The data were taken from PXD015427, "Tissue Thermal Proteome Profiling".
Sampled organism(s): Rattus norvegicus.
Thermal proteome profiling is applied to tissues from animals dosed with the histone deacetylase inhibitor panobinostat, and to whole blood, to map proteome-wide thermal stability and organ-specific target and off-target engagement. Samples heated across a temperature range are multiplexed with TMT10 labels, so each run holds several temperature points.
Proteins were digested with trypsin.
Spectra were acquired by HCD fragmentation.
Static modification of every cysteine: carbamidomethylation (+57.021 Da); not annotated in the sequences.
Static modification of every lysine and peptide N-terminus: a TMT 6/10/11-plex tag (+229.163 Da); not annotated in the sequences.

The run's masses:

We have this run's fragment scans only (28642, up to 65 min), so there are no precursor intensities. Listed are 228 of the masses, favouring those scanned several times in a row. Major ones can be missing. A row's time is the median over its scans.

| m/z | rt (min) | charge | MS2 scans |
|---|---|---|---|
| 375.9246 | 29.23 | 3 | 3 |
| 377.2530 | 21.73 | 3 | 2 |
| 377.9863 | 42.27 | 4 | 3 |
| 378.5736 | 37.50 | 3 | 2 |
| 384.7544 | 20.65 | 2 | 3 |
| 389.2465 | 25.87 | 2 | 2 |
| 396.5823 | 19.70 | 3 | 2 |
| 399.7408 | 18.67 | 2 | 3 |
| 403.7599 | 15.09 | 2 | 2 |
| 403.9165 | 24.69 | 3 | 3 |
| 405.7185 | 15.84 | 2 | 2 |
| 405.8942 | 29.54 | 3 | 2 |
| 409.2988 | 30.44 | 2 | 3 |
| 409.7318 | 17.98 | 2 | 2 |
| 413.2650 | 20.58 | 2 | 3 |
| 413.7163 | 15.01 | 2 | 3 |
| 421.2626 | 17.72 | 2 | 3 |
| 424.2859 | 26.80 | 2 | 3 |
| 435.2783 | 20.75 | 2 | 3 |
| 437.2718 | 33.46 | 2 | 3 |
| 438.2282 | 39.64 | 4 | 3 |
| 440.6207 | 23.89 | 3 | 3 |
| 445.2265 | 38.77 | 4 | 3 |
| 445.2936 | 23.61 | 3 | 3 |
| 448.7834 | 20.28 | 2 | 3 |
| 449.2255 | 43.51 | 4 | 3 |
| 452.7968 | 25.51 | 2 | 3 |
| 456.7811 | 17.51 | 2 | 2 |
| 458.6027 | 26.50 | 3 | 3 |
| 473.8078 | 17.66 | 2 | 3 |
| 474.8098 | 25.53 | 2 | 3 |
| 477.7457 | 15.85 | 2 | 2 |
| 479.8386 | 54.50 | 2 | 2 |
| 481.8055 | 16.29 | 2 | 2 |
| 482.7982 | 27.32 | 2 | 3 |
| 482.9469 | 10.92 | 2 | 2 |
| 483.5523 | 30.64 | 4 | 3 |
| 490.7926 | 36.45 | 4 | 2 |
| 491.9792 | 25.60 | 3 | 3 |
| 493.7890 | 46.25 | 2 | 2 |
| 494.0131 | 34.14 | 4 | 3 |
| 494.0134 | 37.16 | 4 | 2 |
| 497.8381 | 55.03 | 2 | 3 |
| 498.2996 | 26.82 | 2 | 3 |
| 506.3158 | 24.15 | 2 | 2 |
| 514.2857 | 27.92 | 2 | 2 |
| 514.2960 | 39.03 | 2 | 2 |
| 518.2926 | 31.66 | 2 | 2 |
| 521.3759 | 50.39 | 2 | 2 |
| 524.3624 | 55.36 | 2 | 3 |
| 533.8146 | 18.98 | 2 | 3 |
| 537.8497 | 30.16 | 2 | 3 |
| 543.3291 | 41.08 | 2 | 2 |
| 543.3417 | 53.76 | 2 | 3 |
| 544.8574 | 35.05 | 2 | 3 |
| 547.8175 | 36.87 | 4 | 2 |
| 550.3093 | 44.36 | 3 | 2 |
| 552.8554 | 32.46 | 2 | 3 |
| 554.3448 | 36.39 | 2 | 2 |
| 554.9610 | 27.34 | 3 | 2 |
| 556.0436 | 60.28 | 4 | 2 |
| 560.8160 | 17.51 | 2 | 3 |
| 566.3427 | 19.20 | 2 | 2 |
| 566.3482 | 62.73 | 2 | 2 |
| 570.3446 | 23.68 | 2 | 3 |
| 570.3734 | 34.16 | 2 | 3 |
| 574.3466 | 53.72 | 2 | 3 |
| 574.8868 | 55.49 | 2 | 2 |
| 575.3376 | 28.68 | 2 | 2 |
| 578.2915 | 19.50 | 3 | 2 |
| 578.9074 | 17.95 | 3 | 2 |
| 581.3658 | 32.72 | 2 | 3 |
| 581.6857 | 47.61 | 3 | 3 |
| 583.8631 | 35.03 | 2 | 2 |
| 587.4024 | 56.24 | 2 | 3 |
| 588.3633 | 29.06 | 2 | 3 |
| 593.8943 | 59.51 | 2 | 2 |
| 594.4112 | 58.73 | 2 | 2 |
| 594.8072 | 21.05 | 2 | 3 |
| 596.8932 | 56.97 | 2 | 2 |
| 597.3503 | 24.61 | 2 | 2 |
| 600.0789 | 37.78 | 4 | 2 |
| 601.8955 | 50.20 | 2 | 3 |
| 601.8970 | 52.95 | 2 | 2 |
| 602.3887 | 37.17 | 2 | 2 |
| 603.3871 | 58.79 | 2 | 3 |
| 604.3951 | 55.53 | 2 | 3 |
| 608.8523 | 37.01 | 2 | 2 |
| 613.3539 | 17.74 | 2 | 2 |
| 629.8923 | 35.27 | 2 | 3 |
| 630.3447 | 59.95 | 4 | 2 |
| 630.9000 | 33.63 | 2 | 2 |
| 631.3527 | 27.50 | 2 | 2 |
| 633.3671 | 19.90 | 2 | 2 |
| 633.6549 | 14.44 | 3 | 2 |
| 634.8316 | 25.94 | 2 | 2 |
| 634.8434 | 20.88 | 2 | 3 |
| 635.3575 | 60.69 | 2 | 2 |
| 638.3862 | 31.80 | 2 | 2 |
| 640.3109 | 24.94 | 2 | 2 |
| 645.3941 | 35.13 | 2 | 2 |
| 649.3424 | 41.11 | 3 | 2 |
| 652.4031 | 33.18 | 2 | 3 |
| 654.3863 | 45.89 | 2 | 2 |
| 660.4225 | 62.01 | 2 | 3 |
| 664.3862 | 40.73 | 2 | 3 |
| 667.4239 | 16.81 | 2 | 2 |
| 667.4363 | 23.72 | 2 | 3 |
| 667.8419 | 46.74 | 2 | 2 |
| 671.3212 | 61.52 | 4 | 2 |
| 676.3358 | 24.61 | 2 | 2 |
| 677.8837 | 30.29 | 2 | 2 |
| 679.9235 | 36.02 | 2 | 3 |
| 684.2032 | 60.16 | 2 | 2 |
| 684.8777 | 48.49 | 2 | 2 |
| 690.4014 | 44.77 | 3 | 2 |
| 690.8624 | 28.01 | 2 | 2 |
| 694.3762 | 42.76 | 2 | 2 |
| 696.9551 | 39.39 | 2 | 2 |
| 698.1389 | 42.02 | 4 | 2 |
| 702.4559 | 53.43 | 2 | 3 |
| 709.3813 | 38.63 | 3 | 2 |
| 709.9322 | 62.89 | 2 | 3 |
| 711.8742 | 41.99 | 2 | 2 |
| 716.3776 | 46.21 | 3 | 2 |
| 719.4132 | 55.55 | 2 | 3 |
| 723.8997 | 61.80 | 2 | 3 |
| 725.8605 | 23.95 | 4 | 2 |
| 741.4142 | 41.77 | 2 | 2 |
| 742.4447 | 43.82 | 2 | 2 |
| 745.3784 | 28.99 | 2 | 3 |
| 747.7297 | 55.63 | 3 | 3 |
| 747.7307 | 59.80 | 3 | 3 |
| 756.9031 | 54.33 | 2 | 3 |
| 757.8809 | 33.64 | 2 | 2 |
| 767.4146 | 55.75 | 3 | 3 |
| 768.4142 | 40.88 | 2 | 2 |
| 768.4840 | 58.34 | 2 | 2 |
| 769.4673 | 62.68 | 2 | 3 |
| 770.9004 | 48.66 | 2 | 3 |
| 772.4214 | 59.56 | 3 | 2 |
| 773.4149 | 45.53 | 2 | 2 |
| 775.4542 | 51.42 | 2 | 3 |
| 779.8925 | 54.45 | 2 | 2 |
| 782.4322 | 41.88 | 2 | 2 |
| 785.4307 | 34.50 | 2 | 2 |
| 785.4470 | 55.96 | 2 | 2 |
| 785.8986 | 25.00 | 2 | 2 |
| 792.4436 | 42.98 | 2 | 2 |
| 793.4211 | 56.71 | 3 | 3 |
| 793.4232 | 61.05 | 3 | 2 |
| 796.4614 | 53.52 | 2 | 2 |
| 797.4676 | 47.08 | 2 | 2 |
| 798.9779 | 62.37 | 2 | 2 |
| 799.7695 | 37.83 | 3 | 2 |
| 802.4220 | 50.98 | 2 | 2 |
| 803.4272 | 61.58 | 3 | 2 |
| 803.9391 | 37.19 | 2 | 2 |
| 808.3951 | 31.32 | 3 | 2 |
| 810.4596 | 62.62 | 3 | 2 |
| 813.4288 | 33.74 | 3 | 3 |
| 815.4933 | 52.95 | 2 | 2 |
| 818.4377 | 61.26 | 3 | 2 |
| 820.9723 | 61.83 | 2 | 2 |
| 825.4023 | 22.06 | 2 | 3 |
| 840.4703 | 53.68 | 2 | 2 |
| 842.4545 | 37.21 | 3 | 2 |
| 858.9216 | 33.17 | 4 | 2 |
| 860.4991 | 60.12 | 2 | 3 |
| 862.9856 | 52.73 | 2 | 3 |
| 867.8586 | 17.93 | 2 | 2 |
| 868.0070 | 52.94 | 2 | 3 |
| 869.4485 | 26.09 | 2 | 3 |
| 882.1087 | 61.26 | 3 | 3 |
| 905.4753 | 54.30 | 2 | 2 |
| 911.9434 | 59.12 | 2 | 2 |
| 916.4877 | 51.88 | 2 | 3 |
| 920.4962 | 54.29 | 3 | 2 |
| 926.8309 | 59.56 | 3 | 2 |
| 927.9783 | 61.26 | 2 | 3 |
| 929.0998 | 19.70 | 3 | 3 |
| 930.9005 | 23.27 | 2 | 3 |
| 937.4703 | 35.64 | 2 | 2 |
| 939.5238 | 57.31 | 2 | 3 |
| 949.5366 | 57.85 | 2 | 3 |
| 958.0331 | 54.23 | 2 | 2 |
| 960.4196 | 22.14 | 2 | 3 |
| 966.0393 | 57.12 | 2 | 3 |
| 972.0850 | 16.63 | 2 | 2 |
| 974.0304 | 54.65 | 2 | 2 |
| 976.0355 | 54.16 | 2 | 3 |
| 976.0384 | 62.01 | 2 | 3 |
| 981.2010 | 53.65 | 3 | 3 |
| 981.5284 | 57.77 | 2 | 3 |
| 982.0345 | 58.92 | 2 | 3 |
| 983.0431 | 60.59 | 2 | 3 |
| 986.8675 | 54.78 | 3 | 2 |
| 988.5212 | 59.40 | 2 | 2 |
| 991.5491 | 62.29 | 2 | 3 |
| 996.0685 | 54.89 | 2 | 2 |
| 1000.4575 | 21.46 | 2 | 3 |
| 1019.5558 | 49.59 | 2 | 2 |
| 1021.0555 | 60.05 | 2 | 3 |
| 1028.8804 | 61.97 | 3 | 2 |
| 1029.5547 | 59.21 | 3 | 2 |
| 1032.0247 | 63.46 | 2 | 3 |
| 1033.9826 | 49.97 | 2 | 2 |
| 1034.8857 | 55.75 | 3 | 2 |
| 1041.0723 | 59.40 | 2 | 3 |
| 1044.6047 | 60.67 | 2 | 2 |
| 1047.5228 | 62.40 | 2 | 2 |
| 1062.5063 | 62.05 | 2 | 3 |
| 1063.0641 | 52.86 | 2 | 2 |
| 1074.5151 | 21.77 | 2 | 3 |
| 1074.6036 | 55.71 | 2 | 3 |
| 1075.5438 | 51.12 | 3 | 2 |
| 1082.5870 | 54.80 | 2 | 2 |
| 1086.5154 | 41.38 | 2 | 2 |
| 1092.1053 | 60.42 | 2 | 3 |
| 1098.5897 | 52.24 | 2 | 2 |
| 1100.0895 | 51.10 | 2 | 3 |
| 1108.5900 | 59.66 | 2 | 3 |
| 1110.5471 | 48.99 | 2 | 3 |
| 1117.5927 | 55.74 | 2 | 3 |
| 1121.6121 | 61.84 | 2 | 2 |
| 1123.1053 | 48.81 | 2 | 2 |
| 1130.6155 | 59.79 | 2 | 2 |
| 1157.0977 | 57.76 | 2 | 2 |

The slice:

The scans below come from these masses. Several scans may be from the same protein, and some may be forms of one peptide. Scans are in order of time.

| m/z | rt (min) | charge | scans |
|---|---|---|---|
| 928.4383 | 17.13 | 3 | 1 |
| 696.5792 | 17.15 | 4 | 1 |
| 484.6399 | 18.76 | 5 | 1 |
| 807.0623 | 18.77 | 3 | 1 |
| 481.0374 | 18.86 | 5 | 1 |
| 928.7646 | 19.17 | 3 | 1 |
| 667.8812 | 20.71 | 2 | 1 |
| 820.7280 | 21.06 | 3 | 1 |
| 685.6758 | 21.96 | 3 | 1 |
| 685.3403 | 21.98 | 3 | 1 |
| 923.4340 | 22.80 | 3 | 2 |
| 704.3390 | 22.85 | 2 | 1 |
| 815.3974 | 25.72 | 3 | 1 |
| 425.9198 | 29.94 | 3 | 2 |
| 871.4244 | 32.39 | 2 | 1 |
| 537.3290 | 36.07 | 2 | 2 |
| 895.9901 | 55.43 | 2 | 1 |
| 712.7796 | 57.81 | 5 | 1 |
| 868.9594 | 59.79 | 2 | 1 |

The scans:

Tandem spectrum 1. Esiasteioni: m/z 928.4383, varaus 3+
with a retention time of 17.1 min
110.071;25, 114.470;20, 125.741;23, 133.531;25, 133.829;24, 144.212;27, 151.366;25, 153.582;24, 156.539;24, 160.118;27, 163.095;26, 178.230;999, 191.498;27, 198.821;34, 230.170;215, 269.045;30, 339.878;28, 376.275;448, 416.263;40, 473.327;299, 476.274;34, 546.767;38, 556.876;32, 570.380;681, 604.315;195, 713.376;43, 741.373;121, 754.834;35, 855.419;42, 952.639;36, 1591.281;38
Explained peaks:
376.275,y1+
473.327,y2+
570.380,y3+
604.315,b4+
741.373,b5+
855.419,b6+
713.376,a5+
110.071,immonium H
230.170,tag ion
Suggested sequence: ASSEHNGPM[Oxidation]DGQNGAESSPDPPK
Certainty: fairly high, 90%

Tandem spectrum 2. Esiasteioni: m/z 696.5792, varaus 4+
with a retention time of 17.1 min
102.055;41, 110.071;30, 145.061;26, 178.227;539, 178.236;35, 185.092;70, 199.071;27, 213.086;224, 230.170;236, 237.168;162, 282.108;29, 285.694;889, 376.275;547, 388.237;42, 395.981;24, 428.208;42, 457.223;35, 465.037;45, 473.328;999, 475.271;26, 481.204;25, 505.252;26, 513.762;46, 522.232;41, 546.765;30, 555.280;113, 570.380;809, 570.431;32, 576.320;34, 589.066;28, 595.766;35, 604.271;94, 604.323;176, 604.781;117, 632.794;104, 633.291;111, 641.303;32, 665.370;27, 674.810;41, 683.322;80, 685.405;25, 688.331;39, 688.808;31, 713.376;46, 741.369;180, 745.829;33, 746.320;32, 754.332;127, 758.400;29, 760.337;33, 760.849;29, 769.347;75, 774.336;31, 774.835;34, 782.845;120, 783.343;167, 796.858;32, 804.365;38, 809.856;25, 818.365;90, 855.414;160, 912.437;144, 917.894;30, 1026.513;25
The same neutral mass as scan 1, at another charge and at about the same time. Recurring here: scan 1's b5+, b6+, y1+, y2+ and y3+.
Explained peaks:
376.275,y1+
473.328,y2+
237.168,y2++
570.380,y3+
285.694,y3++
685.405,y4+
388.237,b2+
475.271,b3+
741.369,b5+
855.414,b6+
428.208,b6++
912.437,b7+
505.252,b8++
713.376,a5+
185.092,int SP
213.086,int PD
102.055,immonium E
110.071,immonium H
230.170,tag ion
Suggested sequence: ASSEHNGPM[Oxidation]DGQNGAESSPDPPK
Certainty: high, 99%

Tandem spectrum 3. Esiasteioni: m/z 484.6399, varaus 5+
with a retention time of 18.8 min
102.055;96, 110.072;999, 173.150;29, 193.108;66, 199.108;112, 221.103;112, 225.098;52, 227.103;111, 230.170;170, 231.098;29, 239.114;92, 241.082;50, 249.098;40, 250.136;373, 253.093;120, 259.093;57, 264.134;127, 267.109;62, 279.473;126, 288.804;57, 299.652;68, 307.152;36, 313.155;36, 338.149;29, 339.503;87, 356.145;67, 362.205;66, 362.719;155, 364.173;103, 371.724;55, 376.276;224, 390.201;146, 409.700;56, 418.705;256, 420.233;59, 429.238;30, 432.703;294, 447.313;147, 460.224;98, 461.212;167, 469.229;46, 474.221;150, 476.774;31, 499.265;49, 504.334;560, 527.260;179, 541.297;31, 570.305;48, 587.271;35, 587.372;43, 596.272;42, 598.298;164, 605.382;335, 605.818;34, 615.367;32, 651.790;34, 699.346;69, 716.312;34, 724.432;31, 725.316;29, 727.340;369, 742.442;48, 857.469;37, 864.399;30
Explained peaks:
376.276,y1+
447.313,y2+
504.334,y3+
605.382,y4+
742.442,y5+
371.724,y5++
857.469,y6+
429.238,y6++
390.201,b1+
527.260,b2+
264.134,b2++
598.298,b3+
299.652,b3++
727.340,b4+
364.173,b4++
864.399,b5+
432.703,b5++
288.804,b5+++
596.272,b8++
725.316,b10++
587.372,y4-H2O+
724.432,y5-H2O+
362.719,y5-H2O++
420.233,y6-H2O++
476.774,y7-H2O++
541.297,y8-H2O++
605.818,y9-H2O++
474.221,b6-H2O++
587.271,b8-H2O++
651.790,b9-H2O++
716.312,b10-H2O++
362.205,a1+
499.265,a2+
570.305,a3+
699.346,a4+
199.108,int TP
221.103,int HT-H2O
225.098,int DH-CO
227.103,int PE
231.098,int EE-CO
239.114,int HT
241.082,int EE-H2O
249.098,int EH-H2O
253.093,int DH
259.093,int EE
267.109,int EH
338.149,int HAE
356.145,int PEE
102.055,immonium E
110.072,immonium H
230.170,tag ion
Suggested sequence: CHAEHTPEEEIDHTGAK
Certainty: high, 99%

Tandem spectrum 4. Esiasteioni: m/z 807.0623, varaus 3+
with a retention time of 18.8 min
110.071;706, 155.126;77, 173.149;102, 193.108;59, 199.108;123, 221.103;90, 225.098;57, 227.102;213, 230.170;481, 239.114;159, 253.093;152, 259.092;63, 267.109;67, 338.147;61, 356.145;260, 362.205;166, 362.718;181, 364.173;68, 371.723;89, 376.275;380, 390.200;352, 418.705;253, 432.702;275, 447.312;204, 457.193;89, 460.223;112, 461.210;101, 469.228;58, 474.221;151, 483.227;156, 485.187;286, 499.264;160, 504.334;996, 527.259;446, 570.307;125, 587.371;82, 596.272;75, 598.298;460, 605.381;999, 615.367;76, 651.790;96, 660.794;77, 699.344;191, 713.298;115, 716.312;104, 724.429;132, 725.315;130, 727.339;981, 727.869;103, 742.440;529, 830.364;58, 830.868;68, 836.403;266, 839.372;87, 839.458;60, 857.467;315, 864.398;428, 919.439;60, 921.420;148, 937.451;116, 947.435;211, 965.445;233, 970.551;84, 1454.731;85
Same neutral mass as scan 3, at another charge and at about the same time. Recurring here: scan 3's b10++, y1+, y2+, y3+, y4+, y5+, y5++ and y6+.
Explained peaks:
376.275,y1+
447.312,y2+
504.334,y3+
605.381,y4+
742.440,y5+
371.723,y5++
857.467,y6+
970.551,y7+
1454.731,y11+
727.869,y11++
390.200,b1+
527.259,b2+
598.298,b3+
727.339,b4+
364.173,b4++
864.398,b5+
432.702,b5++
965.445,b6+
483.227,b6++
596.272,b8++
660.794,b9++
725.315,b10++
839.372,b12++
587.371,y4-H2O+
724.429,y5-H2O+
362.718,y5-H2O++
839.458,y6-H2O+
947.435,b6-H2O+
474.221,b6-H2O++
651.790,b9-H2O++
716.312,b10-H2O++
830.364,b12-H2O++
362.205,a1+
499.264,a2+
570.307,a3+
699.344,a4+
836.403,a5+
937.451,a6+
199.108,int TP
221.103,int HT-H2O
225.098,int DH-CO
227.102,int PE
239.114,int HT
253.093,int DH
259.092,int EE
267.109,int EH
338.147,int HAE
356.145,int PEE
457.193,int TPEE
485.187,int PEEE
713.298,int PEEEID
110.071,immonium H
230.170,tag ion
830.868,b12-H2O++ 13C
Suggested sequence: CHAEHTPEEEIDHTGAK
Certainty: high, 99%

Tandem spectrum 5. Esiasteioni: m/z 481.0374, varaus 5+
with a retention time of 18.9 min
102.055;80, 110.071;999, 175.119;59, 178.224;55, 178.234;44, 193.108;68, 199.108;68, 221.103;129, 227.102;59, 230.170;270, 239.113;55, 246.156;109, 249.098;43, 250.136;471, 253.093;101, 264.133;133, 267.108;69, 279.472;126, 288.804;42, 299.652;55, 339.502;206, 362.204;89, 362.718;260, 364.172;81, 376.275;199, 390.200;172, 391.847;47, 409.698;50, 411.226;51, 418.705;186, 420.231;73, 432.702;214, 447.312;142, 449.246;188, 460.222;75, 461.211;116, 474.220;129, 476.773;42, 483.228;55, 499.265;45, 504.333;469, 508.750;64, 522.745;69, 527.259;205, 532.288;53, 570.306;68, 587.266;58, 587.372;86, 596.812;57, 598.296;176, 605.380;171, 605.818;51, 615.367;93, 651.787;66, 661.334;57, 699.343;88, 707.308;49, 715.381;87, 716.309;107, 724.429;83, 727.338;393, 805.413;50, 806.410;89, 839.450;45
Explained peaks: none
Suggested sequence: unassigned

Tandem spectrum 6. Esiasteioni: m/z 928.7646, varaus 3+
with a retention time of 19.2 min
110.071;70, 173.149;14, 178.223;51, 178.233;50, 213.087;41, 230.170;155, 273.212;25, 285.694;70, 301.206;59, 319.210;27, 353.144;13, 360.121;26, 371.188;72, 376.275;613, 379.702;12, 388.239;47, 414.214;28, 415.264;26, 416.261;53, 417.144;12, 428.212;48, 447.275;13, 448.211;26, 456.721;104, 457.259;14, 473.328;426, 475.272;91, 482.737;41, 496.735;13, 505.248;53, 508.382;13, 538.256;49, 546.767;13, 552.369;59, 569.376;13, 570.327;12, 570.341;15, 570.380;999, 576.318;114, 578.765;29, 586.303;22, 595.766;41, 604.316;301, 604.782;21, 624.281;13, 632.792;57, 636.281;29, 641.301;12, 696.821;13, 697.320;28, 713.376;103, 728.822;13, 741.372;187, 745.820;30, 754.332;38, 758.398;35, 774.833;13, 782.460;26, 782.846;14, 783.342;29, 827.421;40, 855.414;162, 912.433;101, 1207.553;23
Relative to scan 1, the neutral mass is about 0.98 Da heavier. Recurring here: scan 1's b4+, b5+, b6+, y1+, y2+ and y3+.
Explained peaks:
376.275,y1+
473.328,y2+
570.380,y3+
285.694,y3++
782.460,y5+
301.206,b1+
388.239,b2+
475.272,b3+
604.316,b4+
741.372,b5+
371.188,b5++
855.414,b6+
428.212,b6++
912.433,b7+
456.721,b7++
505.248,b8++
578.765,b9++
636.281,b10++
728.822,b12++
552.369,y3-H2O+
457.259,b3-H2O+
586.303,b4-H2O+
448.211,b7-NH3++
496.735,b8-NH3++
1207.553,b10-CH4SO+
273.212,a1+
447.275,a3+
576.318,a4+
713.376,a5+
827.421,a6+
213.087,int PD
360.121,int PM[Oxidation]D
417.144,int GPM[Oxidation]D
110.071,immonium H
230.170,tag ion
Suggested sequence: ASSEHNGPM[Oxidation]DGQN[Deamidated]GAESSPDPPK
Certainty: fairly high, 90%

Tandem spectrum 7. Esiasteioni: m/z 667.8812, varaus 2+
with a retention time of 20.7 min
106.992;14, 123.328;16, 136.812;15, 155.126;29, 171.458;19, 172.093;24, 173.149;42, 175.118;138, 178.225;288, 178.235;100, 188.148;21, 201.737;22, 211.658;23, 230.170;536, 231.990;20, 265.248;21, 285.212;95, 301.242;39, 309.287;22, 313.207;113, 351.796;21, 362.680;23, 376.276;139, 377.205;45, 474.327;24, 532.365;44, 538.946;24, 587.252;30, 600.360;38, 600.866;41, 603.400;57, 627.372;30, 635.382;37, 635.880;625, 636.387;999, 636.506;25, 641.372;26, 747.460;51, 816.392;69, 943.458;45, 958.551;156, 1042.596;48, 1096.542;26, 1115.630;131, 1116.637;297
Explained peaks:
376.276,y1+
532.365,y3+
603.400,y4+
747.460,y6+
958.551,y8+
377.205,b1+
635.880,precursor-CH4SO++
230.170,tag ion
Suggested sequence: M[Oxidation]PNGSAGVK
Certainty: fairly high, 90%

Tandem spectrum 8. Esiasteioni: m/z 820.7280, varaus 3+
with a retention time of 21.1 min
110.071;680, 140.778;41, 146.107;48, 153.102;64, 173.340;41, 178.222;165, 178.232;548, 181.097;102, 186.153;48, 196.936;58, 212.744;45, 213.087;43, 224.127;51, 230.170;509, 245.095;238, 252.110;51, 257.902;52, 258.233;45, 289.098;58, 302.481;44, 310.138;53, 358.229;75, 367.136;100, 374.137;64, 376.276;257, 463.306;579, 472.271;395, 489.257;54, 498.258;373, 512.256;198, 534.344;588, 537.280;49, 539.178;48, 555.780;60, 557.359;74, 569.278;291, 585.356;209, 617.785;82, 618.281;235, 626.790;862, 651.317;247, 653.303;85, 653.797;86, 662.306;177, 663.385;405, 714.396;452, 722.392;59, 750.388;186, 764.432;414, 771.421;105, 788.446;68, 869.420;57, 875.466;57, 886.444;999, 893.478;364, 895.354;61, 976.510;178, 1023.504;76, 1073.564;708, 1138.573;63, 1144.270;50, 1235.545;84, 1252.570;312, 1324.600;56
Explained peaks:
376.276,y1+
463.306,y2+
534.344,y3+
663.385,y4+
764.432,y5+
893.478,y6+
358.229,b1+
472.271,b2+
585.356,b3+
714.396,b4+
771.421,b5+
886.444,b6+
1023.504,b7+
512.256,b7++
569.278,b8++
1252.570,b9+
626.790,b9++
662.306,b10++
875.466,y6-H2O+
976.510,y7-CH4SO+
1073.564,y8-CH4SO+
869.420,b6-NH3+
1235.545,b9-NH3+
617.785,b9-H2O++
618.281,b9-NH3++
653.303,b10-H2O++
653.797,b10-NH3++
557.359,a3+
245.095,int PM[Oxidation]
252.110,int HN
367.136,int DHN
374.137,int PM[Oxidation]E
110.071,immonium H
230.170,tag ion
Suggested sequence: QNLEGDHNDAPM[Oxidation]ETEASK
Certainty: high, 99%

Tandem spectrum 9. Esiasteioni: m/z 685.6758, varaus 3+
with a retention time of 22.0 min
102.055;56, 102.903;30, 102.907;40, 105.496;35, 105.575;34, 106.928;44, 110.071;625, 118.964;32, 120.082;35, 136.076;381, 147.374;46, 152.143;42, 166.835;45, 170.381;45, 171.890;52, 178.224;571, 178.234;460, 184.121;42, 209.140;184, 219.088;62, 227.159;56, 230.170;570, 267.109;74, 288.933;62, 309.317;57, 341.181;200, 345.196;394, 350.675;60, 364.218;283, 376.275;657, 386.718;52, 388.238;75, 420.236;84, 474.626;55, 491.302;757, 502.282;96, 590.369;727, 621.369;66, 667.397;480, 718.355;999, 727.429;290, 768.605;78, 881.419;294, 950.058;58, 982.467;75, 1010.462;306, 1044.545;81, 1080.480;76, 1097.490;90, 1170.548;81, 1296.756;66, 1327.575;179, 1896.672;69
Explained peaks:
376.275,y1+
491.302,y2+
590.369,y3+
727.429,y4+
364.218,y4++
1044.545,y7+
388.238,b2+
502.282,b3+
718.355,b5+
881.419,b6+
1010.462,b7+
1097.490,b8+
1327.575,b10+
982.467,a7+
267.109,int EH
102.055,immonium E
110.071,immonium H
136.076,immonium Y
230.170,tag ion
Suggested sequence: GTNTDYESTEHVDK isolated at M+1
Certainty: high, 99%

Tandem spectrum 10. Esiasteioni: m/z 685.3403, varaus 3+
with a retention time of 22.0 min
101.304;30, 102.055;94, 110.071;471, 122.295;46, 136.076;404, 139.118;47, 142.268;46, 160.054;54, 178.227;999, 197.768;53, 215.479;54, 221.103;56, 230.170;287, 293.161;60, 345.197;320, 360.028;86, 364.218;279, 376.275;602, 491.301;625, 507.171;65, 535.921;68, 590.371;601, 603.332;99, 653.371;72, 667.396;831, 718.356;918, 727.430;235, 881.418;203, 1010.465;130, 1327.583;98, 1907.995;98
Explained peaks:
376.275,y1+
491.301,y2+
590.371,y3+
727.430,y4+
364.218,y4++
603.332,b4+
718.356,b5+
881.418,b6+
1010.465,b7+
1327.583,b10+
102.055,immonium E
110.071,immonium H
136.076,immonium Y
230.170,tag ion
Suggested sequence: GTNTDYESTEHVDK
Certainty: high, 99%

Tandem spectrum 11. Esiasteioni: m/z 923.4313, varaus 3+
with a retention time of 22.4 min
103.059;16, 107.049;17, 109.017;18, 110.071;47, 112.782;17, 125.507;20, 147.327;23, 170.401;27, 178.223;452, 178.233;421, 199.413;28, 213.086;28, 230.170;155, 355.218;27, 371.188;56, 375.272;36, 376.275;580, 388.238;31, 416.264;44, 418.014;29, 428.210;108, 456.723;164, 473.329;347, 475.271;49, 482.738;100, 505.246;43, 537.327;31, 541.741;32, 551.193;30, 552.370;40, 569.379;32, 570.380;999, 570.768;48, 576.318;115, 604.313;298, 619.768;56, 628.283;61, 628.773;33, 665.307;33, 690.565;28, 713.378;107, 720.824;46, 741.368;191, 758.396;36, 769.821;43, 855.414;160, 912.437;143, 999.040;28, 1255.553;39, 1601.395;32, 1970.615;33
Against scan 6, the neutral mass is about 16.00 Da lighter. Recurring here: scan 6's b6+, b6++, b7+, b7++, b8++, y1+, y2+ and y3+. Moved by the same mass, divided by the ion's charge: scan 6's b9++ to 570.768, b10++ to 628.283, b12++ to 720.824.
Explained peaks:
376.275,y1+
473.329,y2+
570.380,y3+
388.238,b2+
475.271,b3+
604.313,b4+
741.368,b5+
371.188,b5++
855.414,b6+
428.210,b6++
912.437,b7+
456.723,b7++
505.246,b8++
570.768,b9++
1255.553,b10+
628.283,b10++
720.824,b12++
552.370,y3-H2O+
619.768,b10-NH3++
769.821,b13-NH3++
576.318,a4+
713.378,a5+
213.086,int PD
110.071,immonium H
230.170,tag ion
Suggested sequence: ASSEHNGPMDGQN[Deamidated]GAESSPDPPK
Certainty: fairly high, 90%

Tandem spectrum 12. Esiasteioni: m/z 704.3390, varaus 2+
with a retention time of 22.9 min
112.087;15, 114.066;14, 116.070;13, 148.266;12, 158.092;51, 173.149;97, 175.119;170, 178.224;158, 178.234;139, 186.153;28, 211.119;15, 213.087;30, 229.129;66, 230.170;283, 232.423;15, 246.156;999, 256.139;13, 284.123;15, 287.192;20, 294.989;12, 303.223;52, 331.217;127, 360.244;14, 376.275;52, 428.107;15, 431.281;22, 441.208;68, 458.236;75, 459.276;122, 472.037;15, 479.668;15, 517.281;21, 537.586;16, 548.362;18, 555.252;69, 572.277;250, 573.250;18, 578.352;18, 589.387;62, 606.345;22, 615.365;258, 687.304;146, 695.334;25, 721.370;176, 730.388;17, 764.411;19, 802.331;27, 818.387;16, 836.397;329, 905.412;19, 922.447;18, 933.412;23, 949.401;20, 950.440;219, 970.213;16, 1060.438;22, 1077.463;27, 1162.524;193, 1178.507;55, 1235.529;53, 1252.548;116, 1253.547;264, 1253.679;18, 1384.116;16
Explained peaks:
175.119,y1+
246.156,y2+
458.236,y4+
572.277,y5+
687.304,y6+
802.331,y7+
949.401,y8+
1077.463,y9+
331.217,b1+
459.276,b2+
606.345,b3+
721.370,b4+
836.397,b5+
950.440,b6+
1162.524,b8+
158.092,y1-NH3+
229.129,y2-NH3+
441.208,y4-NH3+
555.252,y5-NH3+
1060.438,y9-NH3+
818.387,b5-H2O+
933.412,b6-NH3+
303.223,a1+
431.281,a2+
578.352,a3+
922.447,a6+
695.334,precursor-H2O++
213.087,int PD
284.123,int PDA
112.087,immonium R-NH3
230.170,tag ion
Suggested sequence: TQFDDNPDAR
Certainty: high, 99%

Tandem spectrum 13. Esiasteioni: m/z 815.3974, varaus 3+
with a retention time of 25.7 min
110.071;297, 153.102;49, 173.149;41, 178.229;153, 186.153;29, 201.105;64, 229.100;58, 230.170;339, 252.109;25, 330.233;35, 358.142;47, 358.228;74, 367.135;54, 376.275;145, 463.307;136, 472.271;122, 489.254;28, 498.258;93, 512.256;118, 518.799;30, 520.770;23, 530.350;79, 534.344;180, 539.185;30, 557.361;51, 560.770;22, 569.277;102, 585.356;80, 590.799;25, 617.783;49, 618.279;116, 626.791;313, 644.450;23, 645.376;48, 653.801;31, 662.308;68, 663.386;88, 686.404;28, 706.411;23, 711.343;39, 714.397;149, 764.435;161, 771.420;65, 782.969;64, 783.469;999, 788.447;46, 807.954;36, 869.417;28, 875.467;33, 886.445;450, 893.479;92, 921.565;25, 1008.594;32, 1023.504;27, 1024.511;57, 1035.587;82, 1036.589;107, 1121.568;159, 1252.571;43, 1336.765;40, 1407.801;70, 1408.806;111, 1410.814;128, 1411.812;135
Relative to scan 8, the neutral mass is about 15.99 Da lighter. The peaks in common include that scan's b9++, b10++, y1+, y2+, y3+, y4+, y5+ and y6+.
Explained peaks:
376.275,y1+
463.307,y2+
534.344,y3+
663.386,y4+
764.435,y5+
893.479,y6+
1024.511,y7+
1121.568,y8+
711.343,y11++
358.228,b1+
472.271,b2+
585.356,b3+
714.397,b4+
771.420,b5+
886.445,b6+
1023.504,b7+
512.256,b7++
569.277,b8++
1252.571,b9+
626.791,b9++
662.308,b10++
645.376,y4-H2O+
875.467,y6-H2O+
869.417,b6-NH3+
617.783,b9-H2O++
618.279,b9-NH3++
653.801,b10-NH3++
330.233,a1+
557.361,a3+
686.404,a4+
201.105,int PM-CO
229.100,int PM
252.109,int HN
358.142,int PME
367.135,int DHN
110.071,immonium H
230.170,tag ion
Suggested sequence: QNLEGDHNDAPMETEASK
Certainty: high, 99%

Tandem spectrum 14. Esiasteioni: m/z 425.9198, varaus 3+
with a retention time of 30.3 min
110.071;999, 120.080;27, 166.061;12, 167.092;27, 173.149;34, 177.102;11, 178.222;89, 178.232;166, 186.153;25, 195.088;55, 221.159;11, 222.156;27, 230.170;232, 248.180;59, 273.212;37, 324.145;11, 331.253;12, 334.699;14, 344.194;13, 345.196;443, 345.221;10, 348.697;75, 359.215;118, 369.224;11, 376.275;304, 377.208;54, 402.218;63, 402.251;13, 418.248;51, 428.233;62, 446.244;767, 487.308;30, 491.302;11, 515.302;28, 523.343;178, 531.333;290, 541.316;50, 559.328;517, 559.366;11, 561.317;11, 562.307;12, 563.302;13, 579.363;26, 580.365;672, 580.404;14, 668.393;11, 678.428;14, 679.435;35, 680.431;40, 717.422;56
Explained peaks:
376.275,y1+
523.343,y2+
580.365,y3+
717.422,y4+
359.215,y4++
345.196,b1+
446.244,b2+
559.328,b3+
348.697,b4++
377.208,b5++
428.233,b2-H2O+
541.316,b3-H2O+
418.248,a2+
531.333,a3+
167.092,int HG-CO
195.088,int HG
110.071,immonium H
120.080,immonium F
230.170,tag ion
Suggested sequence: N[Deamidated]TIHGFK
Certainty: high, 99%

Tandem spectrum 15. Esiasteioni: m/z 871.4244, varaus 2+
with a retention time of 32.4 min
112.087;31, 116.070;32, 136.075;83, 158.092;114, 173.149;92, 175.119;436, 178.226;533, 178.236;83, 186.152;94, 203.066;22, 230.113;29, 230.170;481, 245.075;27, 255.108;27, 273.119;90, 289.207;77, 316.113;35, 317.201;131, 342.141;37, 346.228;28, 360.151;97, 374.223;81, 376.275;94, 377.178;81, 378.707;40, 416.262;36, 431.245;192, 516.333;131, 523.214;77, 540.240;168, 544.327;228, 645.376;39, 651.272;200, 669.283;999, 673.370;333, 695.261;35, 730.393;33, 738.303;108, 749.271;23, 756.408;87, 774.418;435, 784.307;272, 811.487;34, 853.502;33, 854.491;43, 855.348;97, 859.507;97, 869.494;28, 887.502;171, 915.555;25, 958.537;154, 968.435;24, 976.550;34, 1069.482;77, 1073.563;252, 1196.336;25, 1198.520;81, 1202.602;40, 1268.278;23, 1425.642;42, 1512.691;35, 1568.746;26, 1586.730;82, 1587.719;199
Explained peaks:
175.119,y1+
377.178,y3+
540.240,y4+
669.283,y5+
784.307,y6+
855.348,y7+
968.435,y8+
1069.482,y9+
1198.520,y10+
1425.642,y13+
317.201,b1+
374.223,b2+
431.245,b3+
544.327,b4+
673.370,b5+
774.418,b6+
887.502,b7+
958.537,b8+
1073.563,b9+
1202.602,b10+
158.092,y1-NH3+
273.119,y2-NH3+
360.151,y3-NH3+
523.214,y4-NH3+
651.272,y5-H2O+
756.408,b6-H2O+
869.494,b7-H2O+
289.207,a1+
346.228,a2+
516.333,a4+
645.376,a5+
859.507,a7+
203.066,int SD
245.075,int N[Deamidated]E
316.113,int AN[Deamidated]E
112.087,immonium R-NH3
136.075,immonium Y
230.170,tag ion
Suggested sequence: SGGIETIAN[Deamidated]EYSDR
Certainty: high, 99%

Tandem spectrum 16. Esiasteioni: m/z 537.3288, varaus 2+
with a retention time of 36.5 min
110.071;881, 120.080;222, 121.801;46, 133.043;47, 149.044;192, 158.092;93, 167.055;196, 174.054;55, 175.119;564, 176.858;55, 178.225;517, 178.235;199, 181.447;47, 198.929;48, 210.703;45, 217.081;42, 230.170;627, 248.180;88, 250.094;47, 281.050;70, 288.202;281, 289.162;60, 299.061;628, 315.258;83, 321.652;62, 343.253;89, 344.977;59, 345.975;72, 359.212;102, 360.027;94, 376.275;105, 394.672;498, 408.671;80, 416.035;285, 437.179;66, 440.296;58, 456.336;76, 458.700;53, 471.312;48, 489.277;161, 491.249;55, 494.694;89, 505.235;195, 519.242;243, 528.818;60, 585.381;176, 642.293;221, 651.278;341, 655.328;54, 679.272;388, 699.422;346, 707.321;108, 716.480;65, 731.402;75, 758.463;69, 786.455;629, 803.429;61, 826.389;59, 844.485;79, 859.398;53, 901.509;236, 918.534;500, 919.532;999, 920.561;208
Explained peaks:
175.119,y1+
288.202,y2+
489.277,y4+
731.402,y6+
343.253,b1+
456.336,b2+
585.381,b3+
699.422,b4+
786.455,b5+
158.092,y1-NH3+
315.258,a1+
758.463,a5+
528.818,precursor-NH3++
230.170,tag ion
Suggested sequence: ILENSIR
Certainty: fairly high, 95%

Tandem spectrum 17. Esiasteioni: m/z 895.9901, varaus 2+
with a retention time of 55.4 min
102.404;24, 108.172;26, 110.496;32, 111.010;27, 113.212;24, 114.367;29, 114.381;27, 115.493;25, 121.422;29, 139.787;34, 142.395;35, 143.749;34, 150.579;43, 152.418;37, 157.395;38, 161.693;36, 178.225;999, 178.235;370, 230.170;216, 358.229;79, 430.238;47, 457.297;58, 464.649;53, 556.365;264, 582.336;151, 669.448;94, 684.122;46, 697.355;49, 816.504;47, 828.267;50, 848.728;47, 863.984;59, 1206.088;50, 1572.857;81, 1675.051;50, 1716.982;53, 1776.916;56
Explained peaks:
358.229,b1+
457.297,b2+
556.365,b3+
669.448,b4+
582.336,y5-CH4SO+
863.984,precursor-CH4SO++
230.170,tag ion
Suggested sequence: QVVIFVDDLNM[Oxidation]PR
Certainty: low, 60%

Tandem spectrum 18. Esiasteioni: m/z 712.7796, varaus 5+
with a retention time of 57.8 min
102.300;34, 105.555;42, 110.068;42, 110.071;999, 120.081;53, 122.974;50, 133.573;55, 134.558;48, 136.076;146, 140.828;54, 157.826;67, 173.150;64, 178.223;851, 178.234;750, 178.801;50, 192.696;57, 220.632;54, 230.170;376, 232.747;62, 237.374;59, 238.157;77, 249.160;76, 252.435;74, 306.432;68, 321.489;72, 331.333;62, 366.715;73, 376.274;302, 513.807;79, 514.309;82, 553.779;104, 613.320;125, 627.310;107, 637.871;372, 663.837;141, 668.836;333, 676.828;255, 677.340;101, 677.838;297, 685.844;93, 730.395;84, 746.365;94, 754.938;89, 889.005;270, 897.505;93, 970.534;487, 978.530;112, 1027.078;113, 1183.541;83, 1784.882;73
Explained peaks: none
Suggested sequence: no peptide assigned

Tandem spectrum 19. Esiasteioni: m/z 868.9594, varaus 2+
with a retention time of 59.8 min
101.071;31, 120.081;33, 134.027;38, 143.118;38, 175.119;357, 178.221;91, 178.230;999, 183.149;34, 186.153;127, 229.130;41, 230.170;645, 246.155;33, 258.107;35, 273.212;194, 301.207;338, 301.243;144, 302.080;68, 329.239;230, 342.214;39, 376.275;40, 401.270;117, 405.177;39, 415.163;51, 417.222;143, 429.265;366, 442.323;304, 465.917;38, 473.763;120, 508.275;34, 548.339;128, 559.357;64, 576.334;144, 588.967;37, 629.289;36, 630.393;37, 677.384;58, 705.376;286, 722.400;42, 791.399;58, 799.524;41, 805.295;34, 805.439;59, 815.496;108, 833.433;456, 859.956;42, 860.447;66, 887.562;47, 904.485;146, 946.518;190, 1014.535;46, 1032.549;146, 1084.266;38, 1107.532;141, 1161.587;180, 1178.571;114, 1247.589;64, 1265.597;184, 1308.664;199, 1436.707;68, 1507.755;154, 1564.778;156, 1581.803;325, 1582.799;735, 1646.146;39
Explained peaks: none
Suggested sequence: unknown

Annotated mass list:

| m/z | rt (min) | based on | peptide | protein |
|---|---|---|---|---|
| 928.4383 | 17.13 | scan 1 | ASSEHNGPM[Oxidation]DGQNGAESSPDPPK | Hspa4l |
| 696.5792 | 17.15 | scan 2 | ASSEHNGPM[Oxidation]DGQNGAESSPDPPK | Hspa4l |
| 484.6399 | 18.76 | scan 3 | CHAEHTPEEEIDHTGAK | Hspa4l |
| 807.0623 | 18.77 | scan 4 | CHAEHTPEEEIDHTGAK | Hspa4l |
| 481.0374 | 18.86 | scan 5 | unknown | - |
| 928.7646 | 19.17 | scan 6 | ASSEHNGPM[Oxidation]DGQN[Deamidated]GAESSPDPPK | Hspa4l |
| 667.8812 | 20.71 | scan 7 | M[Oxidation]PNGSAGVK | Hspa4l |
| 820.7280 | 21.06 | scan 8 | QNLEGDHNDAPM[Oxidation]ETEASK | Hspa4l |
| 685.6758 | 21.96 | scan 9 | GTNTDYESTEHVDK isolated at M+1 | Hspa4l |
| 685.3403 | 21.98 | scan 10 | GTNTDYESTEHVDK | Hspa4l |
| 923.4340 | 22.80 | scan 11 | ASSEHNGPMDGQN[Deamidated]GAESSPDPPK | Hspa4l |
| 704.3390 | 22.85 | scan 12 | TQFDDNPDAR | Dnah6 |
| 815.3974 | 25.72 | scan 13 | QNLEGDHNDAPMETEASK | Hspa4l |
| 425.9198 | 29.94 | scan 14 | N[Deamidated]TIHGFK | Hspa4l |
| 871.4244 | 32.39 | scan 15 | SGGIETIAN[Deamidated]EYSDR | Hspa4l |
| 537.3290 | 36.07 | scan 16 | ILENSIR | Dnah6 |
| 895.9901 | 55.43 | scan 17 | QVVIFVDDLNM[Oxidation]PR (uncertain) | Dnah6, if the peptide is right |
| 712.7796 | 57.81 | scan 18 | unknown | - |
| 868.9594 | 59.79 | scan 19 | unknown | - |

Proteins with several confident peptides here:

- Scans 1, 2, 3, 4, 6, 7, 8, 9, 10, 11, 13, 14 and 15: 7 peptides of Heat shock 70 kDa protein 4L (Hspa4l, F7F2F3). These scans cover residues 36-49, 199-212, 241-247, 273-281, 680-697, 719-735 and 981-1003 of its 1017 residues.
- Scans 12 and 16: 2 peptides of Dynein, axonemal, heavy chain 6 (Dnah6, F1LXT8). These scans cover residues 2026-2035 and 3118-3124 of its 4156 residues. Scan 17 may belong here too.